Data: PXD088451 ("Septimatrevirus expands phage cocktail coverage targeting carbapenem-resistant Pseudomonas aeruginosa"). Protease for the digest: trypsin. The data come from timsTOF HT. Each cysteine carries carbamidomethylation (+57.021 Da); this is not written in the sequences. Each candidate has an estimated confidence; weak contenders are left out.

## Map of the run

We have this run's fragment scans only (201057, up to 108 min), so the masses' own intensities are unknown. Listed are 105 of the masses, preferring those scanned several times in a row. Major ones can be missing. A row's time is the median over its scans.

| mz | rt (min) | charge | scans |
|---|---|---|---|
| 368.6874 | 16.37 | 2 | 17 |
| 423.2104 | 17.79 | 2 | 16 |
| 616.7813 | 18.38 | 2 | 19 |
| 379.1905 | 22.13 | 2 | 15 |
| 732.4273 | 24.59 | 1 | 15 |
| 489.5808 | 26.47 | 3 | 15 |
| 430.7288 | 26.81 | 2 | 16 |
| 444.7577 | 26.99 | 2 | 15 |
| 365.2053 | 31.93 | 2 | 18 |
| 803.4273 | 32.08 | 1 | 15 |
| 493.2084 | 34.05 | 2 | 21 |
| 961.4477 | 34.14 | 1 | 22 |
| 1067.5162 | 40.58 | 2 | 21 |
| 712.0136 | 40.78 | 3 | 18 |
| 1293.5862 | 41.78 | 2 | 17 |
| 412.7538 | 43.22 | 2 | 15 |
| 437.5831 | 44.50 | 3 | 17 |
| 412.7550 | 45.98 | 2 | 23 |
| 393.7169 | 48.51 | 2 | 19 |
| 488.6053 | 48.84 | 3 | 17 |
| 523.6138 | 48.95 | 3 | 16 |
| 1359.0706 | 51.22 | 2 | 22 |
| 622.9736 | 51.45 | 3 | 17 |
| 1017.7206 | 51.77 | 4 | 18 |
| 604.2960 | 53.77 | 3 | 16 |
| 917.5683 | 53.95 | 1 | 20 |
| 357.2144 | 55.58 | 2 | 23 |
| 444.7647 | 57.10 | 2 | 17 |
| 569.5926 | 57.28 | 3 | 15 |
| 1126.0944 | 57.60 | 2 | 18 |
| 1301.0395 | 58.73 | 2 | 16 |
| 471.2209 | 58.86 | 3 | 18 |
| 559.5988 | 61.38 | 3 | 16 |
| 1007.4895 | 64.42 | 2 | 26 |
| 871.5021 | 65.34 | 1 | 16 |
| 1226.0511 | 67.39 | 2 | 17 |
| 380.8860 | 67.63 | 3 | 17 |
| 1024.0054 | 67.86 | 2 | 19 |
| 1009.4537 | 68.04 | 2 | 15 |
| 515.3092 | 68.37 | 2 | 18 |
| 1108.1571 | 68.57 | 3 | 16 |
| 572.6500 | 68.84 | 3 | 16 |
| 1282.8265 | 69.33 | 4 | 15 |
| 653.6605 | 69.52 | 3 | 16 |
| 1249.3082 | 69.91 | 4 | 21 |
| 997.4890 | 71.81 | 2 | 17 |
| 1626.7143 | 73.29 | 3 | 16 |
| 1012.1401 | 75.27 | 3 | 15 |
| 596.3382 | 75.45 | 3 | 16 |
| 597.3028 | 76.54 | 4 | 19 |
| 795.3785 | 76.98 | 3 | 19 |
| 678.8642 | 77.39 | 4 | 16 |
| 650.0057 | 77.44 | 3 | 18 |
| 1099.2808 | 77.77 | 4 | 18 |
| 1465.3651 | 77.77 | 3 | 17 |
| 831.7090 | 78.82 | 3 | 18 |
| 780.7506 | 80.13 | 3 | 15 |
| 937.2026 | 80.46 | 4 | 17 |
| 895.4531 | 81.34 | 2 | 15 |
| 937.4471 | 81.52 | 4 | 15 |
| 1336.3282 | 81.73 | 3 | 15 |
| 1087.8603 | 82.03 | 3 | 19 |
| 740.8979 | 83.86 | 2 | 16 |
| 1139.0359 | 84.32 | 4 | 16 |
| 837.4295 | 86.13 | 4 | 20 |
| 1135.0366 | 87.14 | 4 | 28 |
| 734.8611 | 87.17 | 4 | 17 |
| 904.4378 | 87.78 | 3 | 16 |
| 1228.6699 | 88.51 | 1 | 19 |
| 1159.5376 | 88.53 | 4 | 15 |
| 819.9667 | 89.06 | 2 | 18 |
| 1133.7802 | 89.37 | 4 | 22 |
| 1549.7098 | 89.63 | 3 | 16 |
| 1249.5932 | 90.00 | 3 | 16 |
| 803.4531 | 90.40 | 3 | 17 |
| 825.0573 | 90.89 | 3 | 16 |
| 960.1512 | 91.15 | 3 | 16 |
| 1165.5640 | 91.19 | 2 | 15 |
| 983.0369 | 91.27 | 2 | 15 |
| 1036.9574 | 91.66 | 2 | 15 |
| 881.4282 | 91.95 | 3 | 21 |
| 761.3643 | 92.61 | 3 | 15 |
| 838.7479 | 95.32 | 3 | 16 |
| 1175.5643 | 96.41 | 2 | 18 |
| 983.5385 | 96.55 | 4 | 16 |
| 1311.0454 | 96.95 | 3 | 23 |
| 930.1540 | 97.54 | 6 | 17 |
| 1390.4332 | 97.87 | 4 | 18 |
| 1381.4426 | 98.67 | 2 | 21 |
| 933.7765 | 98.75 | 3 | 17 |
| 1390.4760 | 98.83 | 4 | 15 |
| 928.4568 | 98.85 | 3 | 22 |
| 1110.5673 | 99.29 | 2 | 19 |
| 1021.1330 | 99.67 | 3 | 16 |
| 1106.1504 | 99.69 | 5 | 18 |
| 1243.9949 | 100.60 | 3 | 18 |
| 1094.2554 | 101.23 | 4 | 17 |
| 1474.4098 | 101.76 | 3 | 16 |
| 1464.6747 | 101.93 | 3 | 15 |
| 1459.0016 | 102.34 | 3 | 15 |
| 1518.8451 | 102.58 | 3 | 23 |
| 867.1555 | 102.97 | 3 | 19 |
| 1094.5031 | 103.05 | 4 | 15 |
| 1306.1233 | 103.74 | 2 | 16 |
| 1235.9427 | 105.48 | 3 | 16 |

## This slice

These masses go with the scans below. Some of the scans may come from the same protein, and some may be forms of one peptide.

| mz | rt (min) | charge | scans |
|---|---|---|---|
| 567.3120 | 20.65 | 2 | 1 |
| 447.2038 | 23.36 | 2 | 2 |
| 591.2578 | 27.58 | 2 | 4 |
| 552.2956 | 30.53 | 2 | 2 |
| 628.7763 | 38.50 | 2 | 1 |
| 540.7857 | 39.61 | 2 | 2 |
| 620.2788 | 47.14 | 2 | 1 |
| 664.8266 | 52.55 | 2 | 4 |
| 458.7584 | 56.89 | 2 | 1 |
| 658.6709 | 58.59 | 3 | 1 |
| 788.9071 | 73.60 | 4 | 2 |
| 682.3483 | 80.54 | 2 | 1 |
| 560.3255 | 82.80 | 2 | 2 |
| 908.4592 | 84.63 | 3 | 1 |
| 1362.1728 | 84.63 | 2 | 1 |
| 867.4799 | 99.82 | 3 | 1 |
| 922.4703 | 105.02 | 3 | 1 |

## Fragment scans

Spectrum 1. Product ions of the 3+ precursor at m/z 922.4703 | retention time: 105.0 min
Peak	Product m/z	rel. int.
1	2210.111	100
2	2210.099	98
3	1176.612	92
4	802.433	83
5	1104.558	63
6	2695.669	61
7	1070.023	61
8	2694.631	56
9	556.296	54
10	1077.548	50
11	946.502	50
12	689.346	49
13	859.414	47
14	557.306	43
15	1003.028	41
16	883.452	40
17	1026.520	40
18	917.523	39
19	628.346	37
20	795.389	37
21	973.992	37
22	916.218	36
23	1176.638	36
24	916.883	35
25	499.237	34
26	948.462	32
Assignments: y6 at 689.346; y7 +L at 802.433; y9 +QF at 1077.548; y10 +V at 1176.638; y18 2+ at 1026.520; y19 2+ +S at 1070.023; y20 +A at 2210.099; b5 at 556.296; b9 at 948.462; b8-H2O at 859.414
What it could be:
- DLVEVASYAEGLDNIVQFLADLENK	0.90
Protein: Uncharacterized protein (A0A6M4B9X5, Pseudomonas phage Epa15)

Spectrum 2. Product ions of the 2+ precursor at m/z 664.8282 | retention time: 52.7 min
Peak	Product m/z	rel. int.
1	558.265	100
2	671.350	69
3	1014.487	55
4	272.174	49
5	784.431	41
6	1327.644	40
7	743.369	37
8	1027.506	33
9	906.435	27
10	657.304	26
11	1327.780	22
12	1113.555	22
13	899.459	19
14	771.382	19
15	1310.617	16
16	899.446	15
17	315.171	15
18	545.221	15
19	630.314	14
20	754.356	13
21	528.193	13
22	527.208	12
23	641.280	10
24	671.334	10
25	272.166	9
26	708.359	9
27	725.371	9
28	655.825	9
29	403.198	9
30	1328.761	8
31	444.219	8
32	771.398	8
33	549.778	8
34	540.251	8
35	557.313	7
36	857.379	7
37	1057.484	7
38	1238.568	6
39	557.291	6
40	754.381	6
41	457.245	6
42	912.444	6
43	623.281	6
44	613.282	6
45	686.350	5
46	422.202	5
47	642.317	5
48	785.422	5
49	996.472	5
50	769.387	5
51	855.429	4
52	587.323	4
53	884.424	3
Assignments: y2 +PR at 272.174; y5 +GND at 558.265; y6 +I at 671.350; y7 +L at 784.431; y8 +D at 899.459; y9 +D at 1014.487; y10 +V at 1113.555; b3 +TNV at 315.171; b5 +DD at 545.221; b7 +LI at 771.382; b10 +GND at 1057.484; y5-H2O at 540.251; y9-H2O at 996.472; b5-H2O at 527.208; b5-NH3 at 528.193; b6-NH3 at 641.280; b7-NH3 at 754.356; precursor-H2O 2+ at 655.825
What it could be:
- TNVDDLIGNDPR	0.99

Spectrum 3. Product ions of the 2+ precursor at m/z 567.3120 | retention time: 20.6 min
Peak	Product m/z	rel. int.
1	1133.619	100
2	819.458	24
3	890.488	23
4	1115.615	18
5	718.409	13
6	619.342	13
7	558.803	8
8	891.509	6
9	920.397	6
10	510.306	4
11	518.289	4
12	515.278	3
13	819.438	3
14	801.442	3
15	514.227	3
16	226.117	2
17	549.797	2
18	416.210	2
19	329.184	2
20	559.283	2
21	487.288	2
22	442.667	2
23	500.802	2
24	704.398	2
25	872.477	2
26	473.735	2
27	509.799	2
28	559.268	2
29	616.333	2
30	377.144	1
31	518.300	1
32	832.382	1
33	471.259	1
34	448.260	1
Assignments: y5 at 518.289; y6 +T at 619.342; y7 +V at 718.409; y8 +T at 819.458; y9 +A at 890.488; y10 2+ +K at 509.799; b4 at 416.210; b5 +V at 515.278; b6 +T at 616.333; y8-H2O at 801.442; y9-H2O at 872.477; y10-H2O 2+ at 500.802; b2-H2O at 226.117; a5 at 487.288; precursor-NH3 2+ at 558.803; precursor at 1133.619
What it could be:
- DKATVTAQATK	0.99

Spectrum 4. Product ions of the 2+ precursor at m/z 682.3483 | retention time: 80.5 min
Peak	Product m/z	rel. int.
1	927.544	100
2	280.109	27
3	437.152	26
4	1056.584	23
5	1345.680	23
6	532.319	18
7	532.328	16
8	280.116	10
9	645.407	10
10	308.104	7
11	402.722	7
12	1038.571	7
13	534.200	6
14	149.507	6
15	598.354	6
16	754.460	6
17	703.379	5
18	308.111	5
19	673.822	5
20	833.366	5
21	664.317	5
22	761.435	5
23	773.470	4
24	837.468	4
Assignments: y4 at 532.328; y5 +I at 645.407; y6 +Q at 773.470; y8 +PG at 927.544; y9 +E at 1056.584; b2 +CF at 308.104; b3 +E at 437.152; b4 +P at 534.200; y9-H2O at 1038.571; a2 at 280.109; precursor-NH3 2+ at 673.822
What it could be:
- CFEPGQIPFLR	0.99
Protein: Uncharacterized protein (A0A6M4B9X5, Pseudomonas phage Epa15)

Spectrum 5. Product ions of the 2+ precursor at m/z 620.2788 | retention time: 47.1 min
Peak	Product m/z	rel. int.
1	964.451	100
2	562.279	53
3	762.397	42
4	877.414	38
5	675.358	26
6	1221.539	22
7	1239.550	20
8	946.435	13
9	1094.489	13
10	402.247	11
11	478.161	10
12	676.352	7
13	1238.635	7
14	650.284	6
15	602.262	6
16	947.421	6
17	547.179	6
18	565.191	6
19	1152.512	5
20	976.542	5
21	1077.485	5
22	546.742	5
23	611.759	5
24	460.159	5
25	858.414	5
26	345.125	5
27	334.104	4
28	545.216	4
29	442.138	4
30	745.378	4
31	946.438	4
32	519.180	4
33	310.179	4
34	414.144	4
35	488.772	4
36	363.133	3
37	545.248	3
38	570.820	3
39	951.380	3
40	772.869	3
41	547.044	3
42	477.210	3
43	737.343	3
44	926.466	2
Assignments: y3 +LNR at 402.247; y4 +C at 562.279; y5 +I at 675.358; y6 +S at 762.397; y7 +D at 877.414; y8 +S at 964.451; y10 +GM at 1152.512; b4 at 363.133; b5 +D at 478.161; b6 +S at 565.191; b9 +ICL at 951.380; y4-NH3 at 545.248; y8-H2O at 946.438; y8-NH3 at 947.421; y9-H2O at 1077.485; b4-H2O at 345.125; b6-H2O at 547.179; precursor-NH3 2+ at 611.759; precursor at 1239.550
What it could be:
- SGMSDSICLNR	0.99
Protein: Uncharacterized protein (A0A6M4B9X5, Pseudomonas phage Epa15)

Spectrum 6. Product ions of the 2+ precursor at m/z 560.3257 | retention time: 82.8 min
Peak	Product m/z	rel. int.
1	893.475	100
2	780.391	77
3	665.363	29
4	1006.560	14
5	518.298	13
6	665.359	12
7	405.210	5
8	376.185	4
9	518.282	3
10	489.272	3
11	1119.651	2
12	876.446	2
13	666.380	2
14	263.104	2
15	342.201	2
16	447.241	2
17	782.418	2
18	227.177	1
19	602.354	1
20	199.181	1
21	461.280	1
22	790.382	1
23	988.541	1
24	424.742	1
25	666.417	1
Assignments: y3 +ETR at 405.210; y4 +L at 518.298; y5 +F at 665.363; y6 +D at 780.391; y7 +I at 893.475; y7 2+ at 447.241; y8 +L at 1006.560; b2 +IL at 227.177; b5 +IDF at 602.354; y7-NH3 at 876.446; y8-H2O at 988.541; a2 at 199.181; precursor at 1119.651; int. DF at 263.104; int. LID at 342.201; int. IDF at 376.185; int. LIDF at 489.272
What it could be:
- ILIDFLETR	0.99
Protein: Uncharacterized protein (A0A6M4B9X5, Pseudomonas phage Epa15)

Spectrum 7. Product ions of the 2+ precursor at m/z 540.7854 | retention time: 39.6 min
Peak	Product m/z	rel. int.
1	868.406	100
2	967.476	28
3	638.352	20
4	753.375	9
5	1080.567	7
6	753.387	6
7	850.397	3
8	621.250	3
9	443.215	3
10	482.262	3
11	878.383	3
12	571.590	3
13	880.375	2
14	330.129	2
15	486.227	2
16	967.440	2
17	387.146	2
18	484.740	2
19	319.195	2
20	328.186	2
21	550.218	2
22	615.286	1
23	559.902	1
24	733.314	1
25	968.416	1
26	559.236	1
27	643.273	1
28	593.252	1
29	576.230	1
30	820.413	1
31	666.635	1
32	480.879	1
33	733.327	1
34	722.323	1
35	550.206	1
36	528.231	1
Assignments: y3 +ATK at 319.195; y4 +Y at 482.262; y6 +VG at 638.352; y7 +D at 753.375; y8 +D at 868.406; y9 +V at 967.476; b3 +IVD at 328.186; b4 +D at 443.215; y8-H2O at 850.397; int. VDD at 330.129
What it could be:
- IVDDVGYATK	0.99

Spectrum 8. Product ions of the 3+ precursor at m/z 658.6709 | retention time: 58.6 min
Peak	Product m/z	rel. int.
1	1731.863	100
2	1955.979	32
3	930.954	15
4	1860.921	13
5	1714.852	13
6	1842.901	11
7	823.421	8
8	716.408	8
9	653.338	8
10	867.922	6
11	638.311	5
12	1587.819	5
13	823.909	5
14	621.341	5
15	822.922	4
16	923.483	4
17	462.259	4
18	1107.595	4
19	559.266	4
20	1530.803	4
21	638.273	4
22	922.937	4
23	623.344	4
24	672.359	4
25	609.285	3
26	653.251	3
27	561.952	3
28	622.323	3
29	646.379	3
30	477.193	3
Assignments: y7 at 716.408; y12 2+ at 622.323; y15 +GMV at 1530.803; y16 +G at 1587.819; y17 2+ +G at 822.922; y18 +S at 1731.863; y19 +E at 1860.921; y19 2+ at 930.954; y18-NH3 at 1714.852; y19-H2O at 1842.901
What it could be:
- LESGGGMVHGYGLAASQLAR	0.90

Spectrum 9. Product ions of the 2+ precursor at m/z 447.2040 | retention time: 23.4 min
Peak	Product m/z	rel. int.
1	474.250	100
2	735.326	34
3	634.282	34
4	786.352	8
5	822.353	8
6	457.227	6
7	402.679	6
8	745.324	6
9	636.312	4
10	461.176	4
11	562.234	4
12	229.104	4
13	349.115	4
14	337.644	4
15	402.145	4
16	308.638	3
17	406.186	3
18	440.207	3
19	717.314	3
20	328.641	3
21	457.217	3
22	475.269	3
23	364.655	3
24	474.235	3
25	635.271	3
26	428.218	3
Assignments: y4 at 474.250; y5 +C at 634.282; y6 +T at 735.326; y7 +S at 822.353; y4-NH3 at 457.227; y6-H2O at 717.314; y7-H2O 2+ at 402.679; b4-H2O at 402.145; int. STC at 349.115
What it could be:
- ASTCPMAR	0.99
Protein: Uncharacterized protein (A0A6M4B9X5, Pseudomonas phage Epa15)

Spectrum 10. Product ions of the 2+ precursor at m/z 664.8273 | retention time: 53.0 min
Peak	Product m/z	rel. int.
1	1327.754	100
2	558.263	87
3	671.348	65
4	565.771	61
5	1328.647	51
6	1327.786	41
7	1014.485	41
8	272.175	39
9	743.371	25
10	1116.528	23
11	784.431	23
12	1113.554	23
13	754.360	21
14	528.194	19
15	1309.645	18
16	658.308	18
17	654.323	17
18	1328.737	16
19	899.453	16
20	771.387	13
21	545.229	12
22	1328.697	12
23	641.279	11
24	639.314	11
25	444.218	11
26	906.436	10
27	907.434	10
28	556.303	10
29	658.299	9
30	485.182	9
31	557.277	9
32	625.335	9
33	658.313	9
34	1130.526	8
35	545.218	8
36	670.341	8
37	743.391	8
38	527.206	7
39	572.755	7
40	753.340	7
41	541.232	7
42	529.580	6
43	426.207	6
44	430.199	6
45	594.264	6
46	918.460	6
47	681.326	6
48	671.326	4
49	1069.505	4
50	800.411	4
The same precursor as scan 2 and at about the same time. Recurring here: scan 2's b7, y2, y5, y6, y7, y8, y9 and y10.
Assignments: y2 +PR at 272.175; y5 +GND at 558.263; y6 +I at 671.348; y7 +L at 784.431; y8 +D at 899.453; y9 +D at 1014.485; y10 +V at 1113.554; y10 2+ at 557.277; b4 at 430.199; b5 +D at 545.218; b6 +L at 658.308; b7 +I at 771.387; y5-NH3 at 541.232; y6-NH3 at 654.323; b5-H2O at 527.206; b5-NH3 at 528.194; b6-NH3 at 641.279; b7-NH3 at 754.360; a7 at 743.391; precursor at 1328.647
What it could be:
- TNVDDLIGNDPR	0.99

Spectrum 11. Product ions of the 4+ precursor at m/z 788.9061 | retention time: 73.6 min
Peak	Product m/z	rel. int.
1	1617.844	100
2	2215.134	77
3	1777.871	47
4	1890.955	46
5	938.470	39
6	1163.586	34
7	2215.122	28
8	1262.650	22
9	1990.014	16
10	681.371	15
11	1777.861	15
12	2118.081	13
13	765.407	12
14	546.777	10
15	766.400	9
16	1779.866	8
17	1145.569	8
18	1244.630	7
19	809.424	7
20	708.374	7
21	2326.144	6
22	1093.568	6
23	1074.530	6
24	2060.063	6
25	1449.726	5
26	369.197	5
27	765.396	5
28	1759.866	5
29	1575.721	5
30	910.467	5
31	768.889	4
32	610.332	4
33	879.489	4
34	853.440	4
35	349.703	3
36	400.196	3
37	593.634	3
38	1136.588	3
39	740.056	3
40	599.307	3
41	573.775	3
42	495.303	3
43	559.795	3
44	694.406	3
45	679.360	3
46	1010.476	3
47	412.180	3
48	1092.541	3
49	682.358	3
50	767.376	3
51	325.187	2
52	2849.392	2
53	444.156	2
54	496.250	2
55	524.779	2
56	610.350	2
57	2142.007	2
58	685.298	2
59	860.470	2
Assignments: y3 +HGR at 369.197; y6 +PIE at 708.374; y7 +G at 765.396; y10 +SQL at 1093.568; y14 at 1449.726; y16 +PA at 1617.844; y17 +C at 1777.861; y18 +L at 1890.955; y19 +V at 1990.014; y21 +GA at 2118.081; y22 +P at 2215.134; b4 at 400.196; b6 +PL at 610.332; b7 +A at 681.371; b8 +Q at 809.424; b9 +E at 938.470; b11 +PG at 1092.541; b11 2+ at 546.777; b12 +A at 1163.586; b13 +V at 1262.650; b21 at 2060.063; y8-H2O at 860.470; y17-H2O at 1759.866; y23-H2O at 2326.144; b11-H2O at 1074.530; b12-H2O at 1145.569; b12-NH3 2+ at 573.775; b13-H2O at 1244.630; b14-H2O 2+ at 679.360; int. PGAV at 325.187; int. QEPG at 412.180; int. CPAD at 444.156
What it could be:
- DGARPLAQEPGAVLCPADGAISQLGPIEHGR	0.99

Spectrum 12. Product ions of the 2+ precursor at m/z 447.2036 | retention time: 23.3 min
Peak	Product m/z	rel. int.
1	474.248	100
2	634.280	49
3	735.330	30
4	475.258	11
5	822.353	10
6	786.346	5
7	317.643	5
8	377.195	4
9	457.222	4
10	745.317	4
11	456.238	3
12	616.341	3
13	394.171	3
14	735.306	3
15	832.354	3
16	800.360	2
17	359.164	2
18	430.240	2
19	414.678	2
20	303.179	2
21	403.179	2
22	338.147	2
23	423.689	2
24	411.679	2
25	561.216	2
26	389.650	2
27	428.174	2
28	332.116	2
Same precursor as scan 9 and at about the same time. The peaks in common include scan 9's y4, y5, y6 and y7.
Assignments: y3 +MAR at 377.195; y4 +P at 474.248; y5 +C at 634.280; y5 2+ at 317.643; y6 +T at 735.330; y7 +S at 822.353; y7 2+ at 411.679; y4-H2O at 456.238; y4-NH3 at 457.222; y6-H2O 2+ at 359.164
What it could be:
- ASTCPMAR	0.99
Protein: Uncharacterized protein (A0A6M4B9X5, Pseudomonas phage Epa15)

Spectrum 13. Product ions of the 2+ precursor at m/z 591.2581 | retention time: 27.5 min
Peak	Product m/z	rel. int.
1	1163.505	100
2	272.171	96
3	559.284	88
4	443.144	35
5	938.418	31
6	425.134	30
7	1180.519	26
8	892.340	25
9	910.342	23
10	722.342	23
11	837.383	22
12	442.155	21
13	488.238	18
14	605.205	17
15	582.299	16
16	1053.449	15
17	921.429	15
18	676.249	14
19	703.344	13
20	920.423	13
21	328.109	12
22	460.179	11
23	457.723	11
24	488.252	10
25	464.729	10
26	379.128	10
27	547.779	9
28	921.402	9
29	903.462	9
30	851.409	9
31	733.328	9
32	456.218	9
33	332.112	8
Assignments: y2 +PR at 272.171; y4 +TD at 488.252; y5 +A at 559.284; y6 +Y at 722.342; y7 +D at 837.383; y8 +T at 938.418; y9 +D at 1053.449; b8 at 910.342; y8-H2O at 920.423; y8-NH3 at 921.402; b3-NH3 at 328.109; b4-H2O at 442.155; b4-NH3 at 443.144; b6-H2O at 676.249; b8-H2O at 892.340; y8-H2O isotope at 921.429
What it could be:
- QDTDYATDPR	0.99

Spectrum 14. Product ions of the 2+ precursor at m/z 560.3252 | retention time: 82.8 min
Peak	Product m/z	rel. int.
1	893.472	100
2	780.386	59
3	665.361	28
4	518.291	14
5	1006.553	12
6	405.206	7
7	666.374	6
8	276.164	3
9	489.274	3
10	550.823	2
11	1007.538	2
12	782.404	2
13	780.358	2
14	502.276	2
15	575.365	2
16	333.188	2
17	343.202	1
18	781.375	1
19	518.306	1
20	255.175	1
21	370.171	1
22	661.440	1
Same precursor as scan 6 and at about the same time. Shared peaks include that scan's y3, y4, y5, y6, y7 and y8.
Assignments: y2 +TR at 276.164; y3 +E at 405.206; y4 +L at 518.291; y5 +F at 665.361; y5 2+ at 333.188; y6 +D at 780.386; y7 +I at 893.472; y8 +L at 1006.553
What it could be:
- ILIDFLETR	0.99
Protein: Uncharacterized protein (A0A6M4B9X5, Pseudomonas phage Epa15)

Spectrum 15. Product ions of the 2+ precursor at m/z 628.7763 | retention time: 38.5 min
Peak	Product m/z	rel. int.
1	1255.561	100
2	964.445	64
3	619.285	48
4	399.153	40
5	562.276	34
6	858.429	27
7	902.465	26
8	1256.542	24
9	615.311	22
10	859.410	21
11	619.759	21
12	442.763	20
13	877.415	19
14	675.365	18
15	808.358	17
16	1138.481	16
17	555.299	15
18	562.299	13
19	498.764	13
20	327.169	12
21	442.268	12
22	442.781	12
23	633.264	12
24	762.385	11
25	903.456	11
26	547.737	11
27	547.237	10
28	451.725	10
Assignments: y4 at 562.276; y5 +I at 675.365; y6 +S at 762.385; y7 +D at 877.415; y8 +S at 964.445; y7-H2O at 859.410; y9-H2O 2+ at 547.237; y9-NH3 2+ at 547.737; precursor-NH3 2+ at 619.759
What it could be:
- SGM[Oxidation]SDSICLNR with an M+1 precursor	0.99
Protein: Uncharacterized protein (A0A6M4B9X5, Pseudomonas phage Epa15)

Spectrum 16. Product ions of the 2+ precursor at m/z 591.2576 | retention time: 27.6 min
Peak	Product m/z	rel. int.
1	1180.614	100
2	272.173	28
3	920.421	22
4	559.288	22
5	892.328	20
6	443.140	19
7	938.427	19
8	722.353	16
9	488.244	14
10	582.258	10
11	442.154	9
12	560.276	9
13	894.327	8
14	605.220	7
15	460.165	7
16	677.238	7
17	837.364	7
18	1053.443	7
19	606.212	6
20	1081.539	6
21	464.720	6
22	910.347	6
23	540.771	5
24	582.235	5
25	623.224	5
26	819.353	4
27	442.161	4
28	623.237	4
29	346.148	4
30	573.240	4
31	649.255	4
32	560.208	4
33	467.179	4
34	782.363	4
The same precursor as scan 13 and at about the same time. Recurring here: scan 13's b8, y2, y4, y5, y6, y7, y8 and y9.
Assignments: y2 +PR at 272.173; y4 +TD at 488.244; y5 +A at 559.288; y6 +Y at 722.353; y7 +D at 837.364; y8 +T at 938.427; y9 +D at 1053.443; b4 at 460.165; b5 +Y at 623.237; b8 +ATD at 910.347; y7-H2O at 819.353; y8-H2O at 920.421; b4-H2O at 442.154; b4-NH3 at 443.140; b5-H2O at 605.220; b5-NH3 at 606.212; b6-NH3 at 677.238; b8-H2O at 892.328; precursor-H2O 2+ at 582.258
What it could be:
- QDTDYATDPR	0.99

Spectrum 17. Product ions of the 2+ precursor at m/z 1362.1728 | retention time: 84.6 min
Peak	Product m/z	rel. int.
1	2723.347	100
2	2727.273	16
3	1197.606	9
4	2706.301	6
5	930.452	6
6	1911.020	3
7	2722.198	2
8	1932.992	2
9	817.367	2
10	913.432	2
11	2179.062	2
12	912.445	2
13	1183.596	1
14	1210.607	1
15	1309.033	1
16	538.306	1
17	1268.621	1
Assignments: y11 at 1197.606; b8 at 817.367; b9 +L at 930.452; b12 +PGV at 1183.596; b9-H2O at 912.445; b9-NH3 at 913.432; precursor at 2723.347
What it could be:
- STQDIANSLPGVNASAPPGFGGFVTYR	0.90

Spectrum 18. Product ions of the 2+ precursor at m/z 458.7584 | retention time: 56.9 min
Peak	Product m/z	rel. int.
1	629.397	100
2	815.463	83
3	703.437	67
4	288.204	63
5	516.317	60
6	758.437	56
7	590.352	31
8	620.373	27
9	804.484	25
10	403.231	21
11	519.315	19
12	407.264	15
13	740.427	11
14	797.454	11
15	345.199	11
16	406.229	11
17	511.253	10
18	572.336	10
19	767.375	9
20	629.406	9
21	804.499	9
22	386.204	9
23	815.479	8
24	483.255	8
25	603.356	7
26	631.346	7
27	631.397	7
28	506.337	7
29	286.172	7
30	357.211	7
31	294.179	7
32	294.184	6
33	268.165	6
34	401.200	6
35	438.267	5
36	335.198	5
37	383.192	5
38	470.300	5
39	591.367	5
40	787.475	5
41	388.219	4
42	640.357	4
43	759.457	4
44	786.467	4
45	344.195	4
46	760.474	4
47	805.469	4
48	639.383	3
Assignments: y2 +LR at 288.204; y3 +D at 403.231; y4 +L at 516.317; y5 +L at 629.397; y6 +E at 758.437; y7 +G at 815.463; b4 at 401.200; y3-NH3 at 386.204; y6-H2O at 740.427; y7-H2O at 797.454; b4-H2O at 383.192
What it could be:
- TGELLDLR	0.98
Likely also present: ITLALATSK (2+), giving y4 at 406.229; y5 at 519.315; y6 at 590.352; y7 at 703.437; y8 at 804.484

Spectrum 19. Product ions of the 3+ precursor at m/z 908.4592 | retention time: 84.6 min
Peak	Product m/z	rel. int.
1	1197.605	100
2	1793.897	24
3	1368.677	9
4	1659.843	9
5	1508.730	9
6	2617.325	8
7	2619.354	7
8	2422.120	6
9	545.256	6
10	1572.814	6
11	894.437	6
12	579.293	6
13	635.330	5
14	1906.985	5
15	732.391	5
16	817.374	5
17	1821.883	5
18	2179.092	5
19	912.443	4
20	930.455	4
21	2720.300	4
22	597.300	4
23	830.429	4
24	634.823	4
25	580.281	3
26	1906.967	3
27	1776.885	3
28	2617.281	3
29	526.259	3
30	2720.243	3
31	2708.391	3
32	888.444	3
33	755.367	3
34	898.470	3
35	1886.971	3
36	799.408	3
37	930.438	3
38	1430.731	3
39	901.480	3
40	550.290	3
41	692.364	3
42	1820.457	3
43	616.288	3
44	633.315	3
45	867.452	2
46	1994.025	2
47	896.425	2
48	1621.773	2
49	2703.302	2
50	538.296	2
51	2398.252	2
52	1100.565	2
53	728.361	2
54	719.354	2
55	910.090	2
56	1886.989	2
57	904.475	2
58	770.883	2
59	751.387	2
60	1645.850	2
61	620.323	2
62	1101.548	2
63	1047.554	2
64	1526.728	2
The same neutral mass as scan 17, at another charge and at about the same time. The peaks in common include that scan's b8, b9 and y11.
Assignments: y4 at 538.296; y7 +GGF at 799.408; y10 +PGF at 1100.565; y11 +P at 1197.605; y12 2+ +A at 634.823; y15 2+ +NAS at 770.883; y18 +PGV at 1793.897; y19 +L at 1906.985; y20 +S at 1994.025; y22 +AN at 2179.092; b5 at 545.256; b6 +A at 616.288; b8 +NS at 817.374; b9 +L at 930.455; b14 at 1368.677; b16 +SA at 1526.728; y18-NH3 at 1776.885; y18-H2O 2+ at 888.444; b9-H2O at 912.443; b16-H2O at 1508.730; int. PGVNAS at 526.259; y12 2+ isotope at 635.330
What it could be:
- STQDIANSLPGVNASAPPGFGGFVTYR	0.90

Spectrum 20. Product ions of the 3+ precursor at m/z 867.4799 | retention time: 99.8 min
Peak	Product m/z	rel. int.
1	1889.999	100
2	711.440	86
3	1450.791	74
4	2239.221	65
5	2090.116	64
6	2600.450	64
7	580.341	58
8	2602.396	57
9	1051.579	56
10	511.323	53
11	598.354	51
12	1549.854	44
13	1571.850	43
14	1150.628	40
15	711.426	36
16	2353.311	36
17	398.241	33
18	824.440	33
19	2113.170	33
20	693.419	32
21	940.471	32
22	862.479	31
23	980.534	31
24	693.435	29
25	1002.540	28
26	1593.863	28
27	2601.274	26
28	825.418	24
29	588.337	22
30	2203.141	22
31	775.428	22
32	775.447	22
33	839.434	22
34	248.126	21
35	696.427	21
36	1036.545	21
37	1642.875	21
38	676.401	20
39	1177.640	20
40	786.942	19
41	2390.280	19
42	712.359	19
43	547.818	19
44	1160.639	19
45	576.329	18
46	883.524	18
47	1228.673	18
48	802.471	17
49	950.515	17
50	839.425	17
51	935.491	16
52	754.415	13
Assignments: nothing assigned
What it could be: no confident match

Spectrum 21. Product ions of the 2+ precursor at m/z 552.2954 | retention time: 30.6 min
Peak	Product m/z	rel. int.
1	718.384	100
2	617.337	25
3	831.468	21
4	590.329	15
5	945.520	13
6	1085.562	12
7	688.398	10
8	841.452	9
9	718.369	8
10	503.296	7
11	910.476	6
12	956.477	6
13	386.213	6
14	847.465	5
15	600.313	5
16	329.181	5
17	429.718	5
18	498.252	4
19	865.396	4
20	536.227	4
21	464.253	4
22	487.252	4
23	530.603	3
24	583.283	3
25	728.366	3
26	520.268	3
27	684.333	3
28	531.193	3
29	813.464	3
Assignments: y4 at 503.296; y5 +N at 617.337; y6 +T at 718.384; y7 +L at 831.468; y8 +N at 945.520; b5 at 487.252; y5-NH3 at 600.313; y7-H2O at 813.464; y8-H2O 2+ at 464.253; b6-H2O at 583.283; int. TNL at 329.181
What it could be:
- GTNLTNQTVR	0.99

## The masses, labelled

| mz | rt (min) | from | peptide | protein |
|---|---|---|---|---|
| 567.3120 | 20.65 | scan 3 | DKATVTAQATK | - |
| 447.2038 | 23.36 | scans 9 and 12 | ASTCPMAR | Uncharacterized protein (A0A6M4B9X5) |
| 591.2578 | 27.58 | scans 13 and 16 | QDTDYATDPR | - |
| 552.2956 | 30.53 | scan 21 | GTNLTNQTVR | - |
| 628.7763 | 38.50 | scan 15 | SGM[Oxidation]SDSICLNR with an M+1 precursor | Uncharacterized protein (A0A6M4B9X5) |
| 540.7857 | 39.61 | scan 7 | IVDDVGYATK | - |
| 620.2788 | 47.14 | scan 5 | SGMSDSICLNR | Uncharacterized protein (A0A6M4B9X5) |
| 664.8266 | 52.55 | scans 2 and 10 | TNVDDLIGNDPR | - |
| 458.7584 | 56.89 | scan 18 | TGELLDLR | - |
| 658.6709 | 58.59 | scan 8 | LESGGGMVHGYGLAASQLAR | - |
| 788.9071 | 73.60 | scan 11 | DGARPLAQEPGAVLCPADGAISQLGPIEHGR | - |
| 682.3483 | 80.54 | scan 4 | CFEPGQIPFLR | Uncharacterized protein (A0A6M4B9X5) |
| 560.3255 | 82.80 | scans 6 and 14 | ILIDFLETR | Uncharacterized protein (A0A6M4B9X5) |
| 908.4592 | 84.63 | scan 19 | STQDIANSLPGVNASAPPGFGGFVTYR | - |
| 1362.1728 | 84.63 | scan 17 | STQDIANSLPGVNASAPPGFGGFVTYR | - |
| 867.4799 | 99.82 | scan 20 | unknown | - |
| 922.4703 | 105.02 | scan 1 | DLVEVASYAEGLDNIVQFLADLENK | Uncharacterized protein (A0A6M4B9X5) |

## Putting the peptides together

- Scans 1, 4, 5, 6, 9, 12, 14 and 15: 5 peptides of Uncharacterized protein (A0A6M4B9X5, Pseudomonas phage Epa15). These scans cover residues 20-28, 30-40, 59-77 and 112-136 of its 136 residues.